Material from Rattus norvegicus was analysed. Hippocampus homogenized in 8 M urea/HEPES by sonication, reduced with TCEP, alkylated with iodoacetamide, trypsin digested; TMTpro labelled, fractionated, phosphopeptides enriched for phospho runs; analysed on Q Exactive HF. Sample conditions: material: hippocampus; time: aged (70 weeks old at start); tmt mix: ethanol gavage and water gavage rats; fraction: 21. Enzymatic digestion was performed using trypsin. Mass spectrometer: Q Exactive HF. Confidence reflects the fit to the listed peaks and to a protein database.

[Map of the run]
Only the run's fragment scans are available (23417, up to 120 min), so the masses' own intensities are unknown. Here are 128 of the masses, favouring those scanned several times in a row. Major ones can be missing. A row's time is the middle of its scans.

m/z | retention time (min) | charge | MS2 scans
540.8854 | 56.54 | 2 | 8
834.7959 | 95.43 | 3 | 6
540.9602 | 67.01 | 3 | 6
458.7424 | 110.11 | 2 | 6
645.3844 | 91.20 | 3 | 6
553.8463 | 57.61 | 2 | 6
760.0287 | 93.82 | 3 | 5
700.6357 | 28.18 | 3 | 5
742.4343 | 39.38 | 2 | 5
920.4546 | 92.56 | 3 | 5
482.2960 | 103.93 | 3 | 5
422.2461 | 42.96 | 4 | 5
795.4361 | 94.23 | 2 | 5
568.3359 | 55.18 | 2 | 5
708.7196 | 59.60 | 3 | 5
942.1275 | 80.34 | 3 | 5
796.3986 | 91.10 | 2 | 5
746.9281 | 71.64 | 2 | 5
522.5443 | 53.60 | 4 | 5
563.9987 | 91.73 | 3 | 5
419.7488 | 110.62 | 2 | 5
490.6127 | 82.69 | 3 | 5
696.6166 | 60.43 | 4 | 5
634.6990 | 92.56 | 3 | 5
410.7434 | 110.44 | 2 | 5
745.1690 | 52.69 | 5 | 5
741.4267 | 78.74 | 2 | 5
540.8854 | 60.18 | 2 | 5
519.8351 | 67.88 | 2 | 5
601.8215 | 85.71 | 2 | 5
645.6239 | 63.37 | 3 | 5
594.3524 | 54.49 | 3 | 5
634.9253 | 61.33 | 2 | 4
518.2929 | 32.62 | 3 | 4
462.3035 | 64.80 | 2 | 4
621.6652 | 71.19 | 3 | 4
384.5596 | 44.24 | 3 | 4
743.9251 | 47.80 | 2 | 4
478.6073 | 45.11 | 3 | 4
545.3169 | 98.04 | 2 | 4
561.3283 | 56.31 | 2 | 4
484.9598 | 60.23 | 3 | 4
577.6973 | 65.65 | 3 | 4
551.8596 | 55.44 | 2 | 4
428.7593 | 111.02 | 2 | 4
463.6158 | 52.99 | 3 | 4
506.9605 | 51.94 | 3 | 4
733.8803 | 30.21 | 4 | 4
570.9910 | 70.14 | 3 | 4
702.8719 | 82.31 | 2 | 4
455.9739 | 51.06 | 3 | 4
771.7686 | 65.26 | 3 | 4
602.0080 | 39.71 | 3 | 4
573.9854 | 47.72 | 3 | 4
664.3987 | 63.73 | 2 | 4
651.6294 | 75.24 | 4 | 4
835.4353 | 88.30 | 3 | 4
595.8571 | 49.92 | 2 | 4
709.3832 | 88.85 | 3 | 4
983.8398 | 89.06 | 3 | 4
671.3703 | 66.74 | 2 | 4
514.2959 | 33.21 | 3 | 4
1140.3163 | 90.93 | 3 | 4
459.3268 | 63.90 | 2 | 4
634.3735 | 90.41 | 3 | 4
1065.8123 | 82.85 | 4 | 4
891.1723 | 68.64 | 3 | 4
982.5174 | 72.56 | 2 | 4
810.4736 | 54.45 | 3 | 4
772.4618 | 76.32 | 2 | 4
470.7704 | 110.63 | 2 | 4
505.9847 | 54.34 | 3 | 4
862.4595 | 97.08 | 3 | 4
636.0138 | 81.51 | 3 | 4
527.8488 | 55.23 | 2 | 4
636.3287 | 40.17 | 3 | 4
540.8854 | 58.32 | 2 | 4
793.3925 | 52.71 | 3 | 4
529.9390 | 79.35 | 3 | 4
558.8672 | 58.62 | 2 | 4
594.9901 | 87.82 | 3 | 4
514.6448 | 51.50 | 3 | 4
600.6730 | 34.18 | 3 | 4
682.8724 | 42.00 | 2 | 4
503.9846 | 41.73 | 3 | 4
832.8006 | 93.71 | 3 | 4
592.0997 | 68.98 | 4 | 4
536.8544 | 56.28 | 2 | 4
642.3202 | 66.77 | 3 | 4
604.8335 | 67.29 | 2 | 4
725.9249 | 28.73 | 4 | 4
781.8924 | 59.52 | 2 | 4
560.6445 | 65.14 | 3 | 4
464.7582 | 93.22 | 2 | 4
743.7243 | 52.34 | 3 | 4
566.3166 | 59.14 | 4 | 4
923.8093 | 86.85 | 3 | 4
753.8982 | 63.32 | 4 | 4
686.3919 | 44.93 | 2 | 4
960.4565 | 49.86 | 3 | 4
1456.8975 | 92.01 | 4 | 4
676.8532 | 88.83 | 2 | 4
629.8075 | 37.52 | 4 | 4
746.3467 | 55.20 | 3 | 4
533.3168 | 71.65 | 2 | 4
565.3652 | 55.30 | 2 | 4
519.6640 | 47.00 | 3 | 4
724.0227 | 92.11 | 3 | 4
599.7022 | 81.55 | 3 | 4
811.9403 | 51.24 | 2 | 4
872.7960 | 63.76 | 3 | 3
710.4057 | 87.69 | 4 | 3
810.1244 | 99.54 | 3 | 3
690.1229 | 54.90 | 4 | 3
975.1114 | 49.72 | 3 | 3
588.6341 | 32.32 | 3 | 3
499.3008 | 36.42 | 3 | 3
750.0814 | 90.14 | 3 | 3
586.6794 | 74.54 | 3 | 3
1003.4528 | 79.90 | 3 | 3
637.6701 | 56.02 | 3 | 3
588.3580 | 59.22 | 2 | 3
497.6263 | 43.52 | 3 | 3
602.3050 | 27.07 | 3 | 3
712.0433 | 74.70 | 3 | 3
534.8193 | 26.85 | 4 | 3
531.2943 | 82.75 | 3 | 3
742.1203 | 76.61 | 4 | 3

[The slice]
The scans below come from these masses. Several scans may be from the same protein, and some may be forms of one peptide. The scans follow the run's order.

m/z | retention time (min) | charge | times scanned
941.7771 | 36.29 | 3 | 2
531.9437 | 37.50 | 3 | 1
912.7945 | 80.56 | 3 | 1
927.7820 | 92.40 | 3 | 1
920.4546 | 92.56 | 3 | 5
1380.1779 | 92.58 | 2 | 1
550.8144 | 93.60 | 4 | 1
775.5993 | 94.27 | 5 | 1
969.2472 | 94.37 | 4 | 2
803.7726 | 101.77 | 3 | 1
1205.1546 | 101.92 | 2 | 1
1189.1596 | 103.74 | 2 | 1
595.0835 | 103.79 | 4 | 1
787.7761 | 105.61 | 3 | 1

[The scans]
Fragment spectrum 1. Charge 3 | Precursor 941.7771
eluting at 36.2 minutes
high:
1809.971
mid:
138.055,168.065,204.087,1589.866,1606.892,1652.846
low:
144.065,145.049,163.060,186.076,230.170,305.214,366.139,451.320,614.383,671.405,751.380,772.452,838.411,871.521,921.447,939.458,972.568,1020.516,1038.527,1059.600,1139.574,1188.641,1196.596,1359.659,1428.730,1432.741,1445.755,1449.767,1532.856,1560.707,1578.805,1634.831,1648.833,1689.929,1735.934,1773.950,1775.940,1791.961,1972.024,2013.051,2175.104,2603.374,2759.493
Assigned peaks:
451.32	y1
614.38	y2
671.41	y3
772.45	y4
871.52	y5
972.57	y6
1059.60	y7
1188.64	y8
138.06	HexNAc fragment
144.07	HexNAc fragment
168.07	HexNAc-2H2O
186.08	HexNAc-H2O
204.09	HexNAc
366.14	HexHexNAc
1606.89	Y0
1809.97	Y1
2013.05	Y2
2175.10	Y3
305.21	whole tag
Peptide: [TMTpro]-N[Glycan:HexNAc2Hex5]ESTVTGYK[TMTpro], very likely, 90%
Protein: Contactin-1 (Cntn1, Q63198) (or a close relative)

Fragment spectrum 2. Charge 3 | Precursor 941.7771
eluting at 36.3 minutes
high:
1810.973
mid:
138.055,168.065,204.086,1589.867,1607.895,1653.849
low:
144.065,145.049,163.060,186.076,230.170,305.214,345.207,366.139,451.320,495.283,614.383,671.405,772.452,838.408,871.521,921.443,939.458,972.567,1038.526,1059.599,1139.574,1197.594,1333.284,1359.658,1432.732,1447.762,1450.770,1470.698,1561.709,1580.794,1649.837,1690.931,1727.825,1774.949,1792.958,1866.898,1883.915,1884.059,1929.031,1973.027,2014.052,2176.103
Assigned peaks: nothing assigned
Peptide: none found

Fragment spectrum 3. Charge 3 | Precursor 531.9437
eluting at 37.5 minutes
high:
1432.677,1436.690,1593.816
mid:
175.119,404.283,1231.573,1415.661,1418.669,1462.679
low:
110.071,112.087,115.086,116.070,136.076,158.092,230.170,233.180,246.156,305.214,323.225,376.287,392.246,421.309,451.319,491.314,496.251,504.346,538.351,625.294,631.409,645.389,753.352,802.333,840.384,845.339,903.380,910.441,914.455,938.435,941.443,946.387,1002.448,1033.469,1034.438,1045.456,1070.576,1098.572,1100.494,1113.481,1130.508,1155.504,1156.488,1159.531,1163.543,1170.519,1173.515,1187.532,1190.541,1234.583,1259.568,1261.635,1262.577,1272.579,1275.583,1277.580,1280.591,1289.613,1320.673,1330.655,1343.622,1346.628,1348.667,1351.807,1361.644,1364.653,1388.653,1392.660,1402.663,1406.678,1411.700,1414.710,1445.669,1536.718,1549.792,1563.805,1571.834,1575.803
Assigned peaks: nothing assigned
Peptide: no reliable match

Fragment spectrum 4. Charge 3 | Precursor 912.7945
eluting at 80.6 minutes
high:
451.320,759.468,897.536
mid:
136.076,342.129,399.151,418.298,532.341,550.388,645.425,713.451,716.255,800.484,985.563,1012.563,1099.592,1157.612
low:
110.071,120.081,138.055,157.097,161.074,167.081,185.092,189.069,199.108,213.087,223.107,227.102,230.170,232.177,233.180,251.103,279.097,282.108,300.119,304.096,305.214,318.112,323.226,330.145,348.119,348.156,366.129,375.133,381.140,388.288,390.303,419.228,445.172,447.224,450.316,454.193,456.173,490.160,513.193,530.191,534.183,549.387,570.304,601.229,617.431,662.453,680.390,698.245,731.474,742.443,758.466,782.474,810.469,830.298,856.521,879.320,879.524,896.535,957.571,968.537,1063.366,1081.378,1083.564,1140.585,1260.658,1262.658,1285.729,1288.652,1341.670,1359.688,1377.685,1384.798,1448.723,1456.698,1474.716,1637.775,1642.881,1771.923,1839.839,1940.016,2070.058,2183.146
Assigned peaks:
451.32	y1
550.39	y2
713.45	y3
800.48	y4
897.54	y5
1012.56	y6
1099.59	y7
1262.66	y8
1377.69	y9
1448.72	y10
418.30	b1
532.34	b2
645.43	b3
759.47	b4
856.52	b5
985.56	b6
1157.61	b8
1288.65	b9
1359.69	b10
1474.72	b11
1637.78	b12
1839.84	b14
782.47	y4-H2O
879.52	y5-H2O
742.44	b4-NH3
968.54	b6-NH3
1083.56	b7-NH3
1140.59	b8-NH3
1341.67	b10-H2O
1456.70	b11-H2O
390.30	a1
617.43	a3
731.47	a4
957.57	a6
1260.66	a9
157.10	int. PS-CO
161.07	int. GM-CO
167.08	int. PS-H2O
185.09	int. PS
189.07	int. GM
199.11	int. PE-CO
213.09	int. DP
223.11	int. YS-CO
227.10	int. PE
251.10	int. YS
279.10	int. DY
282.11	int. SDP-H2O
300.12	int. SDP
304.10	int. DGM
318.11	int. MAD
330.15	int. PSY-H2O
342.13	int. PED
348.12	int. DYS-H2O
348.16	int. PSY
366.13	int. DYS
375.13	int. DGMA
399.15	int. PEDG
447.22	int. PSYV
456.17	int. NPED
530.19	int. PEDGM
601.23	int. PEDGMA
136.08	Y immonium
305.21	whole tag
Peptide: [TMTpro]-LNINPEDGMADYSDPSYVK[TMTpro], near certain, 99%
Protein: Cell division cycle 5-like protein (Cdc5l, O08837)

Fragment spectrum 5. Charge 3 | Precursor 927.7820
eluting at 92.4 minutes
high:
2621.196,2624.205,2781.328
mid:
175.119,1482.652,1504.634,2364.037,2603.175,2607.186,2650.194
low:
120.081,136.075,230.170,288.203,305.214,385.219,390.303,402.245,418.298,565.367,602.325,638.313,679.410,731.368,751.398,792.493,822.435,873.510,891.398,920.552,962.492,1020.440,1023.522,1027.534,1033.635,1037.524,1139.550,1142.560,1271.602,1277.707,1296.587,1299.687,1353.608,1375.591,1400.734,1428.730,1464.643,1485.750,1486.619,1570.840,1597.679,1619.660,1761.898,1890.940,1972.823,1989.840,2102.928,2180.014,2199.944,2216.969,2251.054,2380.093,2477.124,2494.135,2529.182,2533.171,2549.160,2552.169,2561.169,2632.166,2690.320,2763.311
Assigned peaks:
175.12	y1
288.20	y2
402.25	y3
602.33	y5
731.37	y6
891.40	y7
1020.44	y8
1296.59	y10
1353.61	y11
1482.65	y12
1619.66	y13
1989.84	y16
2102.93	y17
2216.97	y18
2364.04	y19
418.30	b1
565.37	b2
679.41	b3
792.49	b4
920.55	b5
1033.64	b6
1299.69	b8
1428.73	b9
1485.75	b10
1761.90	b12
1890.94	b13
2180.01	b15
2251.05	b16
2380.09	b17
2494.14	b18
385.22	y3-NH3
1464.64	y12-H2O
1972.82	y16-NH3
2199.94	y18-NH3
2477.12	b18-NH3
390.30	a1
1400.73	a9
2781.33	parent
120.08	F immonium
136.08	Y immonium
305.21	whole tag
Peptide: [TMTpro]-IFNIQLEDEGLYEC[Carbamidomethyl]EAENIR with a sodium ion in place of a proton (+21.982 Da); the site is not settled, very likely, 90%
Protein: Contactin-1 (Cntn1, Q63198)

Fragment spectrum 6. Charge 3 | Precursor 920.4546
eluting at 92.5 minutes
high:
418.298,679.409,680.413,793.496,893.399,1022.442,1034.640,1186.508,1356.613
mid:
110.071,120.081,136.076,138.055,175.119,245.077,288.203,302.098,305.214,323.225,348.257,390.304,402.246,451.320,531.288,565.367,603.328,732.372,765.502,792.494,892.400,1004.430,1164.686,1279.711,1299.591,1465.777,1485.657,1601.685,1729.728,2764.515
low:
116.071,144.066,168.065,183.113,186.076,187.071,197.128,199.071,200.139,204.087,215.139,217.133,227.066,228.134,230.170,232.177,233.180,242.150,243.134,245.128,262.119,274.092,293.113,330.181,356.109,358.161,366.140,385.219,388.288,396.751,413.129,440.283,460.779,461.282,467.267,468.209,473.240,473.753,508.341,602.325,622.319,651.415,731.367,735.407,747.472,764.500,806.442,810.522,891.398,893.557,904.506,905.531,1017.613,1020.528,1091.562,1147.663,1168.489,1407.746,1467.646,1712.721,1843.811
Compared with scan 5, the neutral mass is about 21.98 Da lighter. Recurring here: scan 5's b3, b4, y1, y2, y3, y5, y6 and y7.
Assigned peaks:
175.12	y1
288.20	y2
402.25	y3
531.29	y4
602.33	y5
731.37	y6
891.40	y7
418.30	b1
565.37	b2
679.41	b3
792.49	b4
385.22	y3-NH3
390.30	a1
651.42	a3
764.50	a4
302.10	int. DEG
358.16	int. LED
120.08	F immonium
136.08	Y immonium
305.21	whole tag
Peptide: [TMTpro]-IFNIQLEDEGLYEC[Carbamidomethyl]EAENIR, near certain, 99%
Protein: Contactin-1 (Cntn1, Q63198)

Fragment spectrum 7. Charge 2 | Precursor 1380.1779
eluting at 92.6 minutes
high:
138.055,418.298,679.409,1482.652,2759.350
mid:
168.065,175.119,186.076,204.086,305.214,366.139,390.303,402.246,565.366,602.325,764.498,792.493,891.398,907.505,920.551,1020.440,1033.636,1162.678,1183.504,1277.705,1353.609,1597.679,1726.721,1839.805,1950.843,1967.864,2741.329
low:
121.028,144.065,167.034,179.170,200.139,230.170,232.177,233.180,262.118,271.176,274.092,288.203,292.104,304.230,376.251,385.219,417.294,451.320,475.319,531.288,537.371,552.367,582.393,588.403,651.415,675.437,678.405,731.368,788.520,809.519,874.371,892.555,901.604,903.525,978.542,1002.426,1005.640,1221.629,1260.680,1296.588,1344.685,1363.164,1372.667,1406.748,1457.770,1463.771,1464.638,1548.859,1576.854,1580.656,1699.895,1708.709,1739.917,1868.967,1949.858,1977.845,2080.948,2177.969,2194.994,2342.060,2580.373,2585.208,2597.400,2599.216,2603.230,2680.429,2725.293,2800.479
The same neutral mass as scan 6, at another charge and at about the same time. Recurring here: that scan's b4, y1, y2, y3, y4, y5, y6 and y7.
Assigned peaks:
175.12	y1
288.20	y2
402.25	y3
531.29	y4
602.33	y5
731.37	y6
891.40	y7
1020.44	y8
1183.50	y9
1296.59	y10
1353.61	y11
1482.65	y12
1597.68	y13
1726.72	y14
1839.81	y15
1967.86	y16
2080.95	y17
2194.99	y18
2342.06	y19
418.30	b1
565.37	b2
679.41	b3
792.49	b4
920.55	b5
1033.64	b6
1162.68	b7
1277.71	b8
1406.75	b9
1463.77	b10
1576.85	b11
1739.92	b12
1868.97	b13
271.18	y2-NH3
385.22	y3-NH3
874.37	y7-NH3
1002.43	y8-H2O
1464.64	y12-H2O
1580.66	y13-NH3
1708.71	y14-H2O
1949.86	y16-H2O
1950.84	y16-NH3
2177.97	y18-NH3
903.53	b5-NH3
1260.68	b8-NH3
390.30	a1
537.37	a2
651.42	a3
764.50	a4
892.56	a5
1005.64	a6
1548.86	a11
2759.35	parent
262.12	int. FN
305.21	whole tag
Peptide: [TMTpro]-IFNIQLEDEGLYEC[Carbamidomethyl]EAENIR, near certain, 99%
Protein: Contactin-1 (Cntn1, Q63198)

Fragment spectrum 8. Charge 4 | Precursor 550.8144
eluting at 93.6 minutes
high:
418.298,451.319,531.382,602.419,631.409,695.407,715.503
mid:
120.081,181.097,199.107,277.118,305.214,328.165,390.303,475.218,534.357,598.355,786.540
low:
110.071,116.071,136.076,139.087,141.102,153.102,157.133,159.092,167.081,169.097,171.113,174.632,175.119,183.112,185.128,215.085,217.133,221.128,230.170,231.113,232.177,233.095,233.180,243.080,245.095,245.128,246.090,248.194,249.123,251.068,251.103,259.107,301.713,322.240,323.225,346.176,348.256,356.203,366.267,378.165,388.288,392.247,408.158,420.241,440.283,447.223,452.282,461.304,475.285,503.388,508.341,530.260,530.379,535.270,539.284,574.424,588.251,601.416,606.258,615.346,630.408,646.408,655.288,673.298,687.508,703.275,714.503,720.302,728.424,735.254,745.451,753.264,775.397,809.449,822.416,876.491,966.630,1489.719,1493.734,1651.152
Assigned peaks:
451.32	y1
598.36	y2
695.41	y3
809.45	y4
535.27	y6^2+
418.30	b1
531.38	b2
602.42	b3
715.50	b4
786.54	b5
534.36	y2-CH4SO
631.41	y3-CH4SO
745.45	y4-CH4SO
876.49	y5-CH4SO
966.63	b7-H2O
390.30	a1
503.39	a2
574.42	a3
687.51	a4
141.10	int. AP-CO
157.13	int. LA-CO
169.10	int. AP
171.11	int. PT-CO
181.10	int. PT-H2O
185.13	int. LA
199.11	int. PT
221.13	int. TF-CO
231.11	int. TF-H2O
245.10	int. PM[Oxidation]
246.09	int. MN
249.12	int. TF
259.11	int. FE-H2O
277.12	int. FE
328.17	int. PTF-H2O
346.18	int. PTF
378.17	int. TFE
408.16	int. FEM
475.22	int. PTFE
606.26	int. PTFEM
720.30	int. PTFEMN
120.08	F immonium
305.21	whole tag
Peptide: [TMTpro]-ILALAPTFEMNPM[Oxidation]K[TMTpro], near certain, 99%
Protein: Contactin-1 (Cntn1, Q63198)

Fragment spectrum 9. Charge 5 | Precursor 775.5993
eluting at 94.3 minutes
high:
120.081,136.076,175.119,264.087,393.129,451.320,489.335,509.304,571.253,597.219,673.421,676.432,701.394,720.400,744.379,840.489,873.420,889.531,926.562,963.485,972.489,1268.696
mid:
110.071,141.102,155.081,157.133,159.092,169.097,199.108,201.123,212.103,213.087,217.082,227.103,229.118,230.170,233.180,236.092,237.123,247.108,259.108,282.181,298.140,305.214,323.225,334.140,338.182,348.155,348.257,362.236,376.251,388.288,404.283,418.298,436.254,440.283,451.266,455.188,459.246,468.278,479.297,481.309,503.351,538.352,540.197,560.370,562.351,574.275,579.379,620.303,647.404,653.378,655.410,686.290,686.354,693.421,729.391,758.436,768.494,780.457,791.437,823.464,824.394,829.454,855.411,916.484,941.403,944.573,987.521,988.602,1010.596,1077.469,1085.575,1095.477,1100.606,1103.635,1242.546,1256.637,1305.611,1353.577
Assigned peaks:
451.32	y1
579.38	y2
676.43	y3
988.60	y6
362.24	b1
509.30	b2
720.40	b4
791.44	b5
963.49	b7
562.35	y2-NH3
701.39	y10-NH3^2+
481.31	a2
334.14	int. FDA
455.19	int. PNAGD
120.08	F immonium
305.21	whole tag
Peptide: [TMTpro]-GFPNAGDLSDVEFDASLSNASGTESLALQPQK[TMTpro], very likely, 90%
Protein: Phosphatidylinositol-3,5-bisphosphate 3-phosphatase MTMR3 (Mtmr3, Q5PQT2)

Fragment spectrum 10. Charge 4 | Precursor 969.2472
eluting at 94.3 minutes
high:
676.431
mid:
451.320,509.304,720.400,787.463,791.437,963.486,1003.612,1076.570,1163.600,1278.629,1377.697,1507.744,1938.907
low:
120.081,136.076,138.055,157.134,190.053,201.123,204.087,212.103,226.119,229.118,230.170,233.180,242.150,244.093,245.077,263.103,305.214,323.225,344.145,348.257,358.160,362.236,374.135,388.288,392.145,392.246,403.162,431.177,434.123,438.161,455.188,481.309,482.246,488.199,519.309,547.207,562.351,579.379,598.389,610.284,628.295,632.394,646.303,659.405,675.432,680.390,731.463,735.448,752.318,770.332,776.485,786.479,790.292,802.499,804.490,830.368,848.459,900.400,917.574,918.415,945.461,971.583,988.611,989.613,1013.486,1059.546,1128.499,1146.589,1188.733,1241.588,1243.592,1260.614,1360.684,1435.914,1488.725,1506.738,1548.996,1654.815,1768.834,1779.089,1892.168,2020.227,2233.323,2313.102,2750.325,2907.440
Same neutral mass as scan 9, at another charge and at about the same time. Shared peaks include that scan's b2, b4, b5, b7, y1, y2, y3 and y6.
Assigned peaks:
451.32	y1
579.38	y2
676.43	y3
804.49	y4
917.57	y5
988.61	y6
1188.73	y8
362.24	b1
509.30	b2
720.40	b4
791.44	b5
848.46	b6
963.49	b7
1076.57	b8
1163.60	b9
1278.63	b10
1377.70	b11
1506.74	b12
1768.83	b14
562.35	y2-NH3
659.41	y3-NH3
786.48	y4-H2O
787.46	y4-NH3
971.58	y6-NH3
1059.55	b8-NH3
1260.61	b10-H2O
1488.73	b12-H2O
481.31	a2
201.12	int. LS
212.10	int. PN
226.12	int. QP
229.12	int. DL
242.15	int. LQ
244.09	int. AGD
263.10	int. FD
344.15	int. DVE
374.14	int. EFD-H2O
392.15	int. EFD
431.18	int. DLSD
455.19	int. PNAGD
120.08	F immonium
305.21	whole tag
Peptide: [TMTpro]-GFPNAGDLSDVEFDASLSNASGTESLALQPQK[TMTpro], near certain, 99%
Protein: Phosphatidylinositol-3,5-bisphosphate 3-phosphatase MTMR3 (Mtmr3, Q5PQT2)

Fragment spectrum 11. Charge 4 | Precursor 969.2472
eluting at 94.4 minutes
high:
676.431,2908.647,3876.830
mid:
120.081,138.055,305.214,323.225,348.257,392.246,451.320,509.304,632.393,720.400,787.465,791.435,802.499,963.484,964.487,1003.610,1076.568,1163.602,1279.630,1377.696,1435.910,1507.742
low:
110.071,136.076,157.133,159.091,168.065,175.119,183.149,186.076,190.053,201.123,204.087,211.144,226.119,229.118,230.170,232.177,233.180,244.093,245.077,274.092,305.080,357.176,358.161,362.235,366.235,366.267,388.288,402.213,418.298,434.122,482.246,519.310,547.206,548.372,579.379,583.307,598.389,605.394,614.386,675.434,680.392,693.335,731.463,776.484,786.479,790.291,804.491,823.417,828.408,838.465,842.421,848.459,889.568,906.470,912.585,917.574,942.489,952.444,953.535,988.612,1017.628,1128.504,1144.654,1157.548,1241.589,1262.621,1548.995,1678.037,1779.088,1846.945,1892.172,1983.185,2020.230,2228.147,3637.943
The same precursor as scan 10 and at about the same time. Recurring here: that scan's b9, b11, y1, y2, y3, y4, y5 and y6.
Assigned peaks:
451.32	y1
579.38	y2
676.43	y3
804.49	y4
917.57	y5
988.61	y6
362.24	b1
509.30	b2
720.40	b4
791.44	b5
848.46	b6
963.48	b7
1076.57	b8
1163.60	b9
1377.70	b11
786.48	y4-H2O
787.47	y4-NH3
244.09	int. AGD
357.18	int. AGDL
120.08	F immonium
305.21	whole tag
Peptide: [TMTpro]-GFPNAGDLSDVEFDASLSNASGTESLALQPQK[TMTpro], very likely, 90%
Protein: Phosphatidylinositol-3,5-bisphosphate 3-phosphatase MTMR3 (Mtmr3, Q5PQT2)

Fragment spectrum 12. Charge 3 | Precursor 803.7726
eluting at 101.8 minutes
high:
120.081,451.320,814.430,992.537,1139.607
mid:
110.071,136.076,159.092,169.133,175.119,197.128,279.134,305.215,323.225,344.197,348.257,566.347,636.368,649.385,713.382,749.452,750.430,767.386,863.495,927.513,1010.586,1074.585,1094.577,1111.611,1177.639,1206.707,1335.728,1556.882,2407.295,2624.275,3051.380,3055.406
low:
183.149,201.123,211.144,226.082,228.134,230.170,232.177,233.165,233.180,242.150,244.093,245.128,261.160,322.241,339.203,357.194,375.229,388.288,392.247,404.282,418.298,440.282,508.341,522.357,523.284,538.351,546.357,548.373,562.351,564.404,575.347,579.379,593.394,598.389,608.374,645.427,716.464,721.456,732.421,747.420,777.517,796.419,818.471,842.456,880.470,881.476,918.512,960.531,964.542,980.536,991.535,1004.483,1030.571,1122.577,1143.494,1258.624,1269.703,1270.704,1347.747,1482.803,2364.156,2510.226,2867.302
Assigned peaks:
451.32	y1
566.35	y2
713.38	y3
357.19	y3^2+
814.43	y4
927.51	y5
1074.59	y6
1270.70	y8
523.28	b1
636.37	b2
749.45	b3
863.50	b4
992.54	b5
1139.61	b6
1335.73	b8
1482.80	b9
649.39	y3-CH4SO
750.43	y4-CH4SO
796.42	y4-H2O
1010.59	y6-CH4SO
1206.71	y8-CH4SO
1122.58	b6-NH3
608.37	a2
721.46	a3
964.54	a5
1111.61	a6
169.13	int. PV-CO
197.13	int. PV
226.08	int. NE-H2O
228.13	int. LN
233.17	int. FI-CO
244.09	int. NE
245.13	int. FP
261.16	int. FI
344.20	int. FPV
120.08	F immonium
159.09	W immonium
305.22	whole tag
Peptide: [TMTpro]-W[Dioxidation]LLNEFPVFITM[Oxidation]DK[TMTpro], very likely, 90%
Protein: Contactin-1 (Cntn1, Q63198)

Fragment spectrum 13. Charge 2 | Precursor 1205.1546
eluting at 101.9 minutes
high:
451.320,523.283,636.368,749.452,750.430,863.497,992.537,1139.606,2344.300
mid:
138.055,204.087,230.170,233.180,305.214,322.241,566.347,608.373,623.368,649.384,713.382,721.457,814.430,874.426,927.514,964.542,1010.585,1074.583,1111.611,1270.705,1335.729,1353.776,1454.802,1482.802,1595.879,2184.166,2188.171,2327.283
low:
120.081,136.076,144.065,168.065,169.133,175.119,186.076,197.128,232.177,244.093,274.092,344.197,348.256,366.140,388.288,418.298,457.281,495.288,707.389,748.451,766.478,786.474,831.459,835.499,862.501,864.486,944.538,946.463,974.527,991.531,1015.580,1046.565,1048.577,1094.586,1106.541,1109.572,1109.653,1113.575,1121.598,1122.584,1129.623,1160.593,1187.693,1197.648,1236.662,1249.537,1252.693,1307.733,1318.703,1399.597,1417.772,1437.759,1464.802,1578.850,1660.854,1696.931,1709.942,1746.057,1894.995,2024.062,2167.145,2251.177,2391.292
Same neutral mass as scan 12, in a different charge state and at about the same time. Shared peaks include that scan's b9, y1, y2, y3, y4, y5, y6 and y8.
Assigned peaks:
451.32	y1
566.35	y2
713.38	y3
814.43	y4
927.51	y5
1074.58	y6
1270.71	y8
1417.77	y9
1660.85	y11
523.28	b1
636.37	b2
749.45	b3
863.50	b4
992.54	b5
1139.61	b6
1236.66	b7
1335.73	b8
1482.80	b9
1595.88	b10
1696.93	b11
649.38	y3-CH4SO
750.43	y4-CH4SO
1010.59	y6-CH4SO
1109.65	y7-CH4SO
1252.69	y8-H2O
1353.78	y9-CH4SO
1709.94	y12-CH4SO
974.53	b5-H2O
1121.60	b6-H2O
1122.58	b6-NH3
1318.70	b8-NH3
1578.85	b10-NH3
1895.00	b13-CH4SO
495.29	a1
608.37	a2
721.46	a3
835.50	a4
964.54	a5
1111.61	a6
1307.73	a8
1454.80	a9
169.13	int. PV-CO
197.13	int. PV
244.09	int. NE
344.20	int. FPV
457.28	int. PVFI
120.08	F immonium
305.21	whole tag
Peptide: [TMTpro]-W[Dioxidation]LLNEFPVFITM[Oxidation]DK[TMTpro], very likely, 90%
Protein: Contactin-1 (Cntn1, Q63198)

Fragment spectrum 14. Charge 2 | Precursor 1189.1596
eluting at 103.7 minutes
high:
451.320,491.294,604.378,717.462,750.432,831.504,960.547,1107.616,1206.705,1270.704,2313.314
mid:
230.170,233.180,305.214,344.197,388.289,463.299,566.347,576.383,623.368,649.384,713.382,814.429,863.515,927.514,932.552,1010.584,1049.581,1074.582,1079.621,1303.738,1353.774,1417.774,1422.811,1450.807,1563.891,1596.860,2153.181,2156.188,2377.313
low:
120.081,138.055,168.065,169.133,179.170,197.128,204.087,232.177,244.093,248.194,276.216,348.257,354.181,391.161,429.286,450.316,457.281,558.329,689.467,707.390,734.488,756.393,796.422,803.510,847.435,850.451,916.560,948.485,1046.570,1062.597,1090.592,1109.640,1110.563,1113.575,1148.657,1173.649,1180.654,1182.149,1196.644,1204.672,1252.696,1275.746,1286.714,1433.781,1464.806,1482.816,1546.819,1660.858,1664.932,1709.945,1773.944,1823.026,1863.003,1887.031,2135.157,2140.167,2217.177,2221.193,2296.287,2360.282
Compared with scan 13, this peptide measures about 31.99 Da lighter. Shared peaks include that scan's y2, y3, y4, y5, y6, y8, y9 and y11. Moved by the same mass: that scan's b1 to 491.29, b2 to 604.38, b3 to 717.46, b4 to 831.50, b5 to 960.55.
Assigned peaks:
451.32	y1
566.35	y2
713.38	y3
814.43	y4
927.51	y5
1074.58	y6
1173.65	y7
1270.70	y8
1417.77	y9
1546.82	y10
1660.86	y11
1773.94	y12
1887.03	y13
491.29	b1
604.38	b2
717.46	b3
831.50	b4
960.55	b5
1107.62	b6
1204.67	b7
1303.74	b8
1450.81	b9
1563.89	b10
1664.93	b11
649.38	y3-CH4SO
750.43	y4-CH4SO
796.42	y4-H2O
863.52	y5-CH4SO
1010.58	y6-CH4SO
1206.71	y8-CH4SO
1252.70	y8-H2O
1353.77	y9-CH4SO
1482.82	y10-CH4SO
1596.86	y11-CH4SO
1709.95	y12-CH4SO
1823.03	y13-CH4SO
1090.59	b6-NH3
1286.71	b8-NH3
1433.78	b9-NH3
1863.00	b13-CH4SO
463.30	a1
576.38	a2
689.47	a3
803.51	a4
932.55	a5
1079.62	a6
1275.75	a8
1422.81	a9
1180.65	parent-NH3^2+
2377.31	parent
169.13	int. PV-CO
197.13	int. PV
244.09	int. NE
344.20	int. FPV
391.16	int. NEF
457.28	int. PVFI
558.33	int. PVFIT
120.08	F immonium
305.21	whole tag
Peptide: [TMTpro]-WLLNEFPVFITM[Oxidation]DK[TMTpro], near certain, 99%
Protein: Contactin-1 (Cntn1, Q63198)

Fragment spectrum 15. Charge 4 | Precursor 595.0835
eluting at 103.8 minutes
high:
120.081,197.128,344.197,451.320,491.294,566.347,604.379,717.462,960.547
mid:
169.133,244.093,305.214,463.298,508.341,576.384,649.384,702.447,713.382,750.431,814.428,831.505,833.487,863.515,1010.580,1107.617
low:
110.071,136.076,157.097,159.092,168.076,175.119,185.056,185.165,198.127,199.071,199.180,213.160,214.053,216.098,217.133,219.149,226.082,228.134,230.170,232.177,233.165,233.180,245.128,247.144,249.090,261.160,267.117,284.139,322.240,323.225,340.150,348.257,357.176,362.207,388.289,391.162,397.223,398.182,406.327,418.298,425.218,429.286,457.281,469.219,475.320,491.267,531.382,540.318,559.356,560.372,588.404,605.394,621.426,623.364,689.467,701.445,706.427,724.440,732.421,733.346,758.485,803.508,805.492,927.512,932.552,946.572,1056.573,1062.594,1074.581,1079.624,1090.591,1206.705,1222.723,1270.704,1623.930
The same neutral mass as scan 14, at another charge and at about the same time. Shared peaks include scan 14's b6, y1, y2, y3, y4, y5, y6 and y8.
Assigned peaks:
451.32	y1
566.35	y2
713.38	y3
814.43	y4
927.51	y5
1074.58	y6
1270.70	y8
491.29	b1
604.38	b2
717.46	b3
831.51	b4
960.55	b5
1107.62	b6
649.38	y3-CH4SO
750.43	y4-CH4SO
863.52	y5-CH4SO
1010.58	y6-CH4SO
1056.57	y6-H2O
1206.71	y8-CH4SO
1090.59	b6-NH3
463.30	a1
576.38	a2
689.47	a3
803.51	a4
932.55	a5
1079.62	a6
169.13	int. PV-CO
197.13	int. PV
216.10	int. NE-CO
217.13	int. FP-CO
219.15	int. VF-CO
226.08	int. NE-H2O
228.13	int. LN
233.17	int. FI-CO
244.09	int. NE
245.13	int. FP
247.14	int. VF
249.09	int. TM[Oxidation]
261.16	int. FI
344.20	int. FPV
357.18	int. LNE
362.21	int. FIT
391.16	int. NEF
457.28	int. PVFI
491.27	int. FPVF
120.08	F immonium
159.09	W immonium
305.21	whole tag
Peptide: [TMTpro]-WLLNEFPVFITM[Oxidation]DK[TMTpro], near certain, 99%
Protein: Contactin-1 (Cntn1, Q63198)

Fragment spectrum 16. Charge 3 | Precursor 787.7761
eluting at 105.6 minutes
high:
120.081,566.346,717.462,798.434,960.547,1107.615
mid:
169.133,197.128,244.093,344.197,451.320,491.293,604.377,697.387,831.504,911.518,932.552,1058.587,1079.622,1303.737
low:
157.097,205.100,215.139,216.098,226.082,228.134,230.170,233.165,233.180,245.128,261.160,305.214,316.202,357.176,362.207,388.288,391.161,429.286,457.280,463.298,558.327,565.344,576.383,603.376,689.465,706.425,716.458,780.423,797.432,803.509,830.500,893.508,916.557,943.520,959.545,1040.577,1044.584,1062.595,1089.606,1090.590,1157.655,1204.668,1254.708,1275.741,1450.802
Against scan 14, the neutral mass is about 16.00 Da lighter. Recurring here: scan 14's b4, b5, b6, b7, b8, b9, y1 and y2. Moved by the same mass: that scan's y3 to 697.39, y4 to 798.43, y5 to 911.52, y6 to 1058.59, y7 to 1157.66.
Assigned peaks:
451.32	y1
566.35	y2
697.39	y3
798.43	y4
911.52	y5
1058.59	y6
1157.66	y7
1254.71	y8
491.29	b1
604.38	b2
717.46	b3
831.50	b4
960.55	b5
1107.62	b6
1204.67	b7
1303.74	b8
1450.80	b9
780.42	y4-H2O
893.51	y5-H2O
1040.58	y6-H2O
943.52	b5-NH3
1089.61	b6-H2O
1090.59	b6-NH3
463.30	a1
576.38	a2
689.47	a3
803.51	a4
932.55	a5
1079.62	a6
1275.74	a8
169.13	int. PV-CO
197.13	int. PV
215.14	int. IT
216.10	int. NE-CO
226.08	int. NE-H2O
228.13	int. LN
233.17	int. FI-CO
244.09	int. NE
245.13	int. FP
261.16	int. FI
344.20	int. FPV
357.18	int. LNE
362.21	int. FIT
391.16	int. NEF
457.28	int. PVFI
558.33	int. PVFIT
120.08	F immonium
305.21	whole tag
Peptide: [TMTpro]-WLLNEFPVFITMDK[TMTpro], near certain, 99%
Protein: Contactin-1 (Cntn1, Q63198)

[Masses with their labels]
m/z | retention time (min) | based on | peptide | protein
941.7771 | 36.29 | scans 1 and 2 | [TMTpro]-N[Glycan:HexNAc2Hex5]ESTVTGYK[TMTpro] | Cntn1 (or a close relative)
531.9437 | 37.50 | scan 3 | unknown | -
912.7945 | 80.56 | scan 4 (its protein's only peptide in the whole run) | [TMTpro]-LNINPEDGMADYSDPSYVK[TMTpro] | Cdc5l (rests on one peptide)
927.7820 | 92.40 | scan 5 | [TMTpro]-IFNIQLEDEGLYEC[Carbamidomethyl]EAENIR + a sodium ion in place of a proton (+21.982 Da) (site open) | Cntn1
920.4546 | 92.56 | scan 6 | [TMTpro]-IFNIQLEDEGLYEC[Carbamidomethyl]EAENIR | Cntn1
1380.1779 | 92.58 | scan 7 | [TMTpro]-IFNIQLEDEGLYEC[Carbamidomethyl]EAENIR | Cntn1
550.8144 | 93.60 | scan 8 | [TMTpro]-ILALAPTFEMNPM[Oxidation]K[TMTpro] | Cntn1
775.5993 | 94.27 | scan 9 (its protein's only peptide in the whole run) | [TMTpro]-GFPNAGDLSDVEFDASLSNASGTESLALQPQK[TMTpro] | Mtmr3 (rests on one peptide)
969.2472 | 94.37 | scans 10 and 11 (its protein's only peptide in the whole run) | [TMTpro]-GFPNAGDLSDVEFDASLSNASGTESLALQPQK[TMTpro] | Mtmr3 (rests on one peptide)
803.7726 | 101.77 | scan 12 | [TMTpro]-W[Dioxidation]LLNEFPVFITM[Oxidation]DK[TMTpro] | Cntn1
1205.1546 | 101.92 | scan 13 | [TMTpro]-W[Dioxidation]LLNEFPVFITM[Oxidation]DK[TMTpro] | Cntn1
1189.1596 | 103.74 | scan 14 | [TMTpro]-WLLNEFPVFITM[Oxidation]DK[TMTpro] | Cntn1
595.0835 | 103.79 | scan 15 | [TMTpro]-WLLNEFPVFITM[Oxidation]DK[TMTpro] | Cntn1
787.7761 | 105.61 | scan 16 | [TMTpro]-WLLNEFPVFITMDK[TMTpro] | Cntn1

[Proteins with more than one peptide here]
- Scans 1, 5, 6, 7, 8, 12, 13, 14, 15 and 16: 4 peptides of Contactin-1 (Cntn1, Q63198). These scans cover residues 172-185, 297-316, 408-421 and 935-943 of its 1021 residues. 1 of the peptides could also come from a close relative.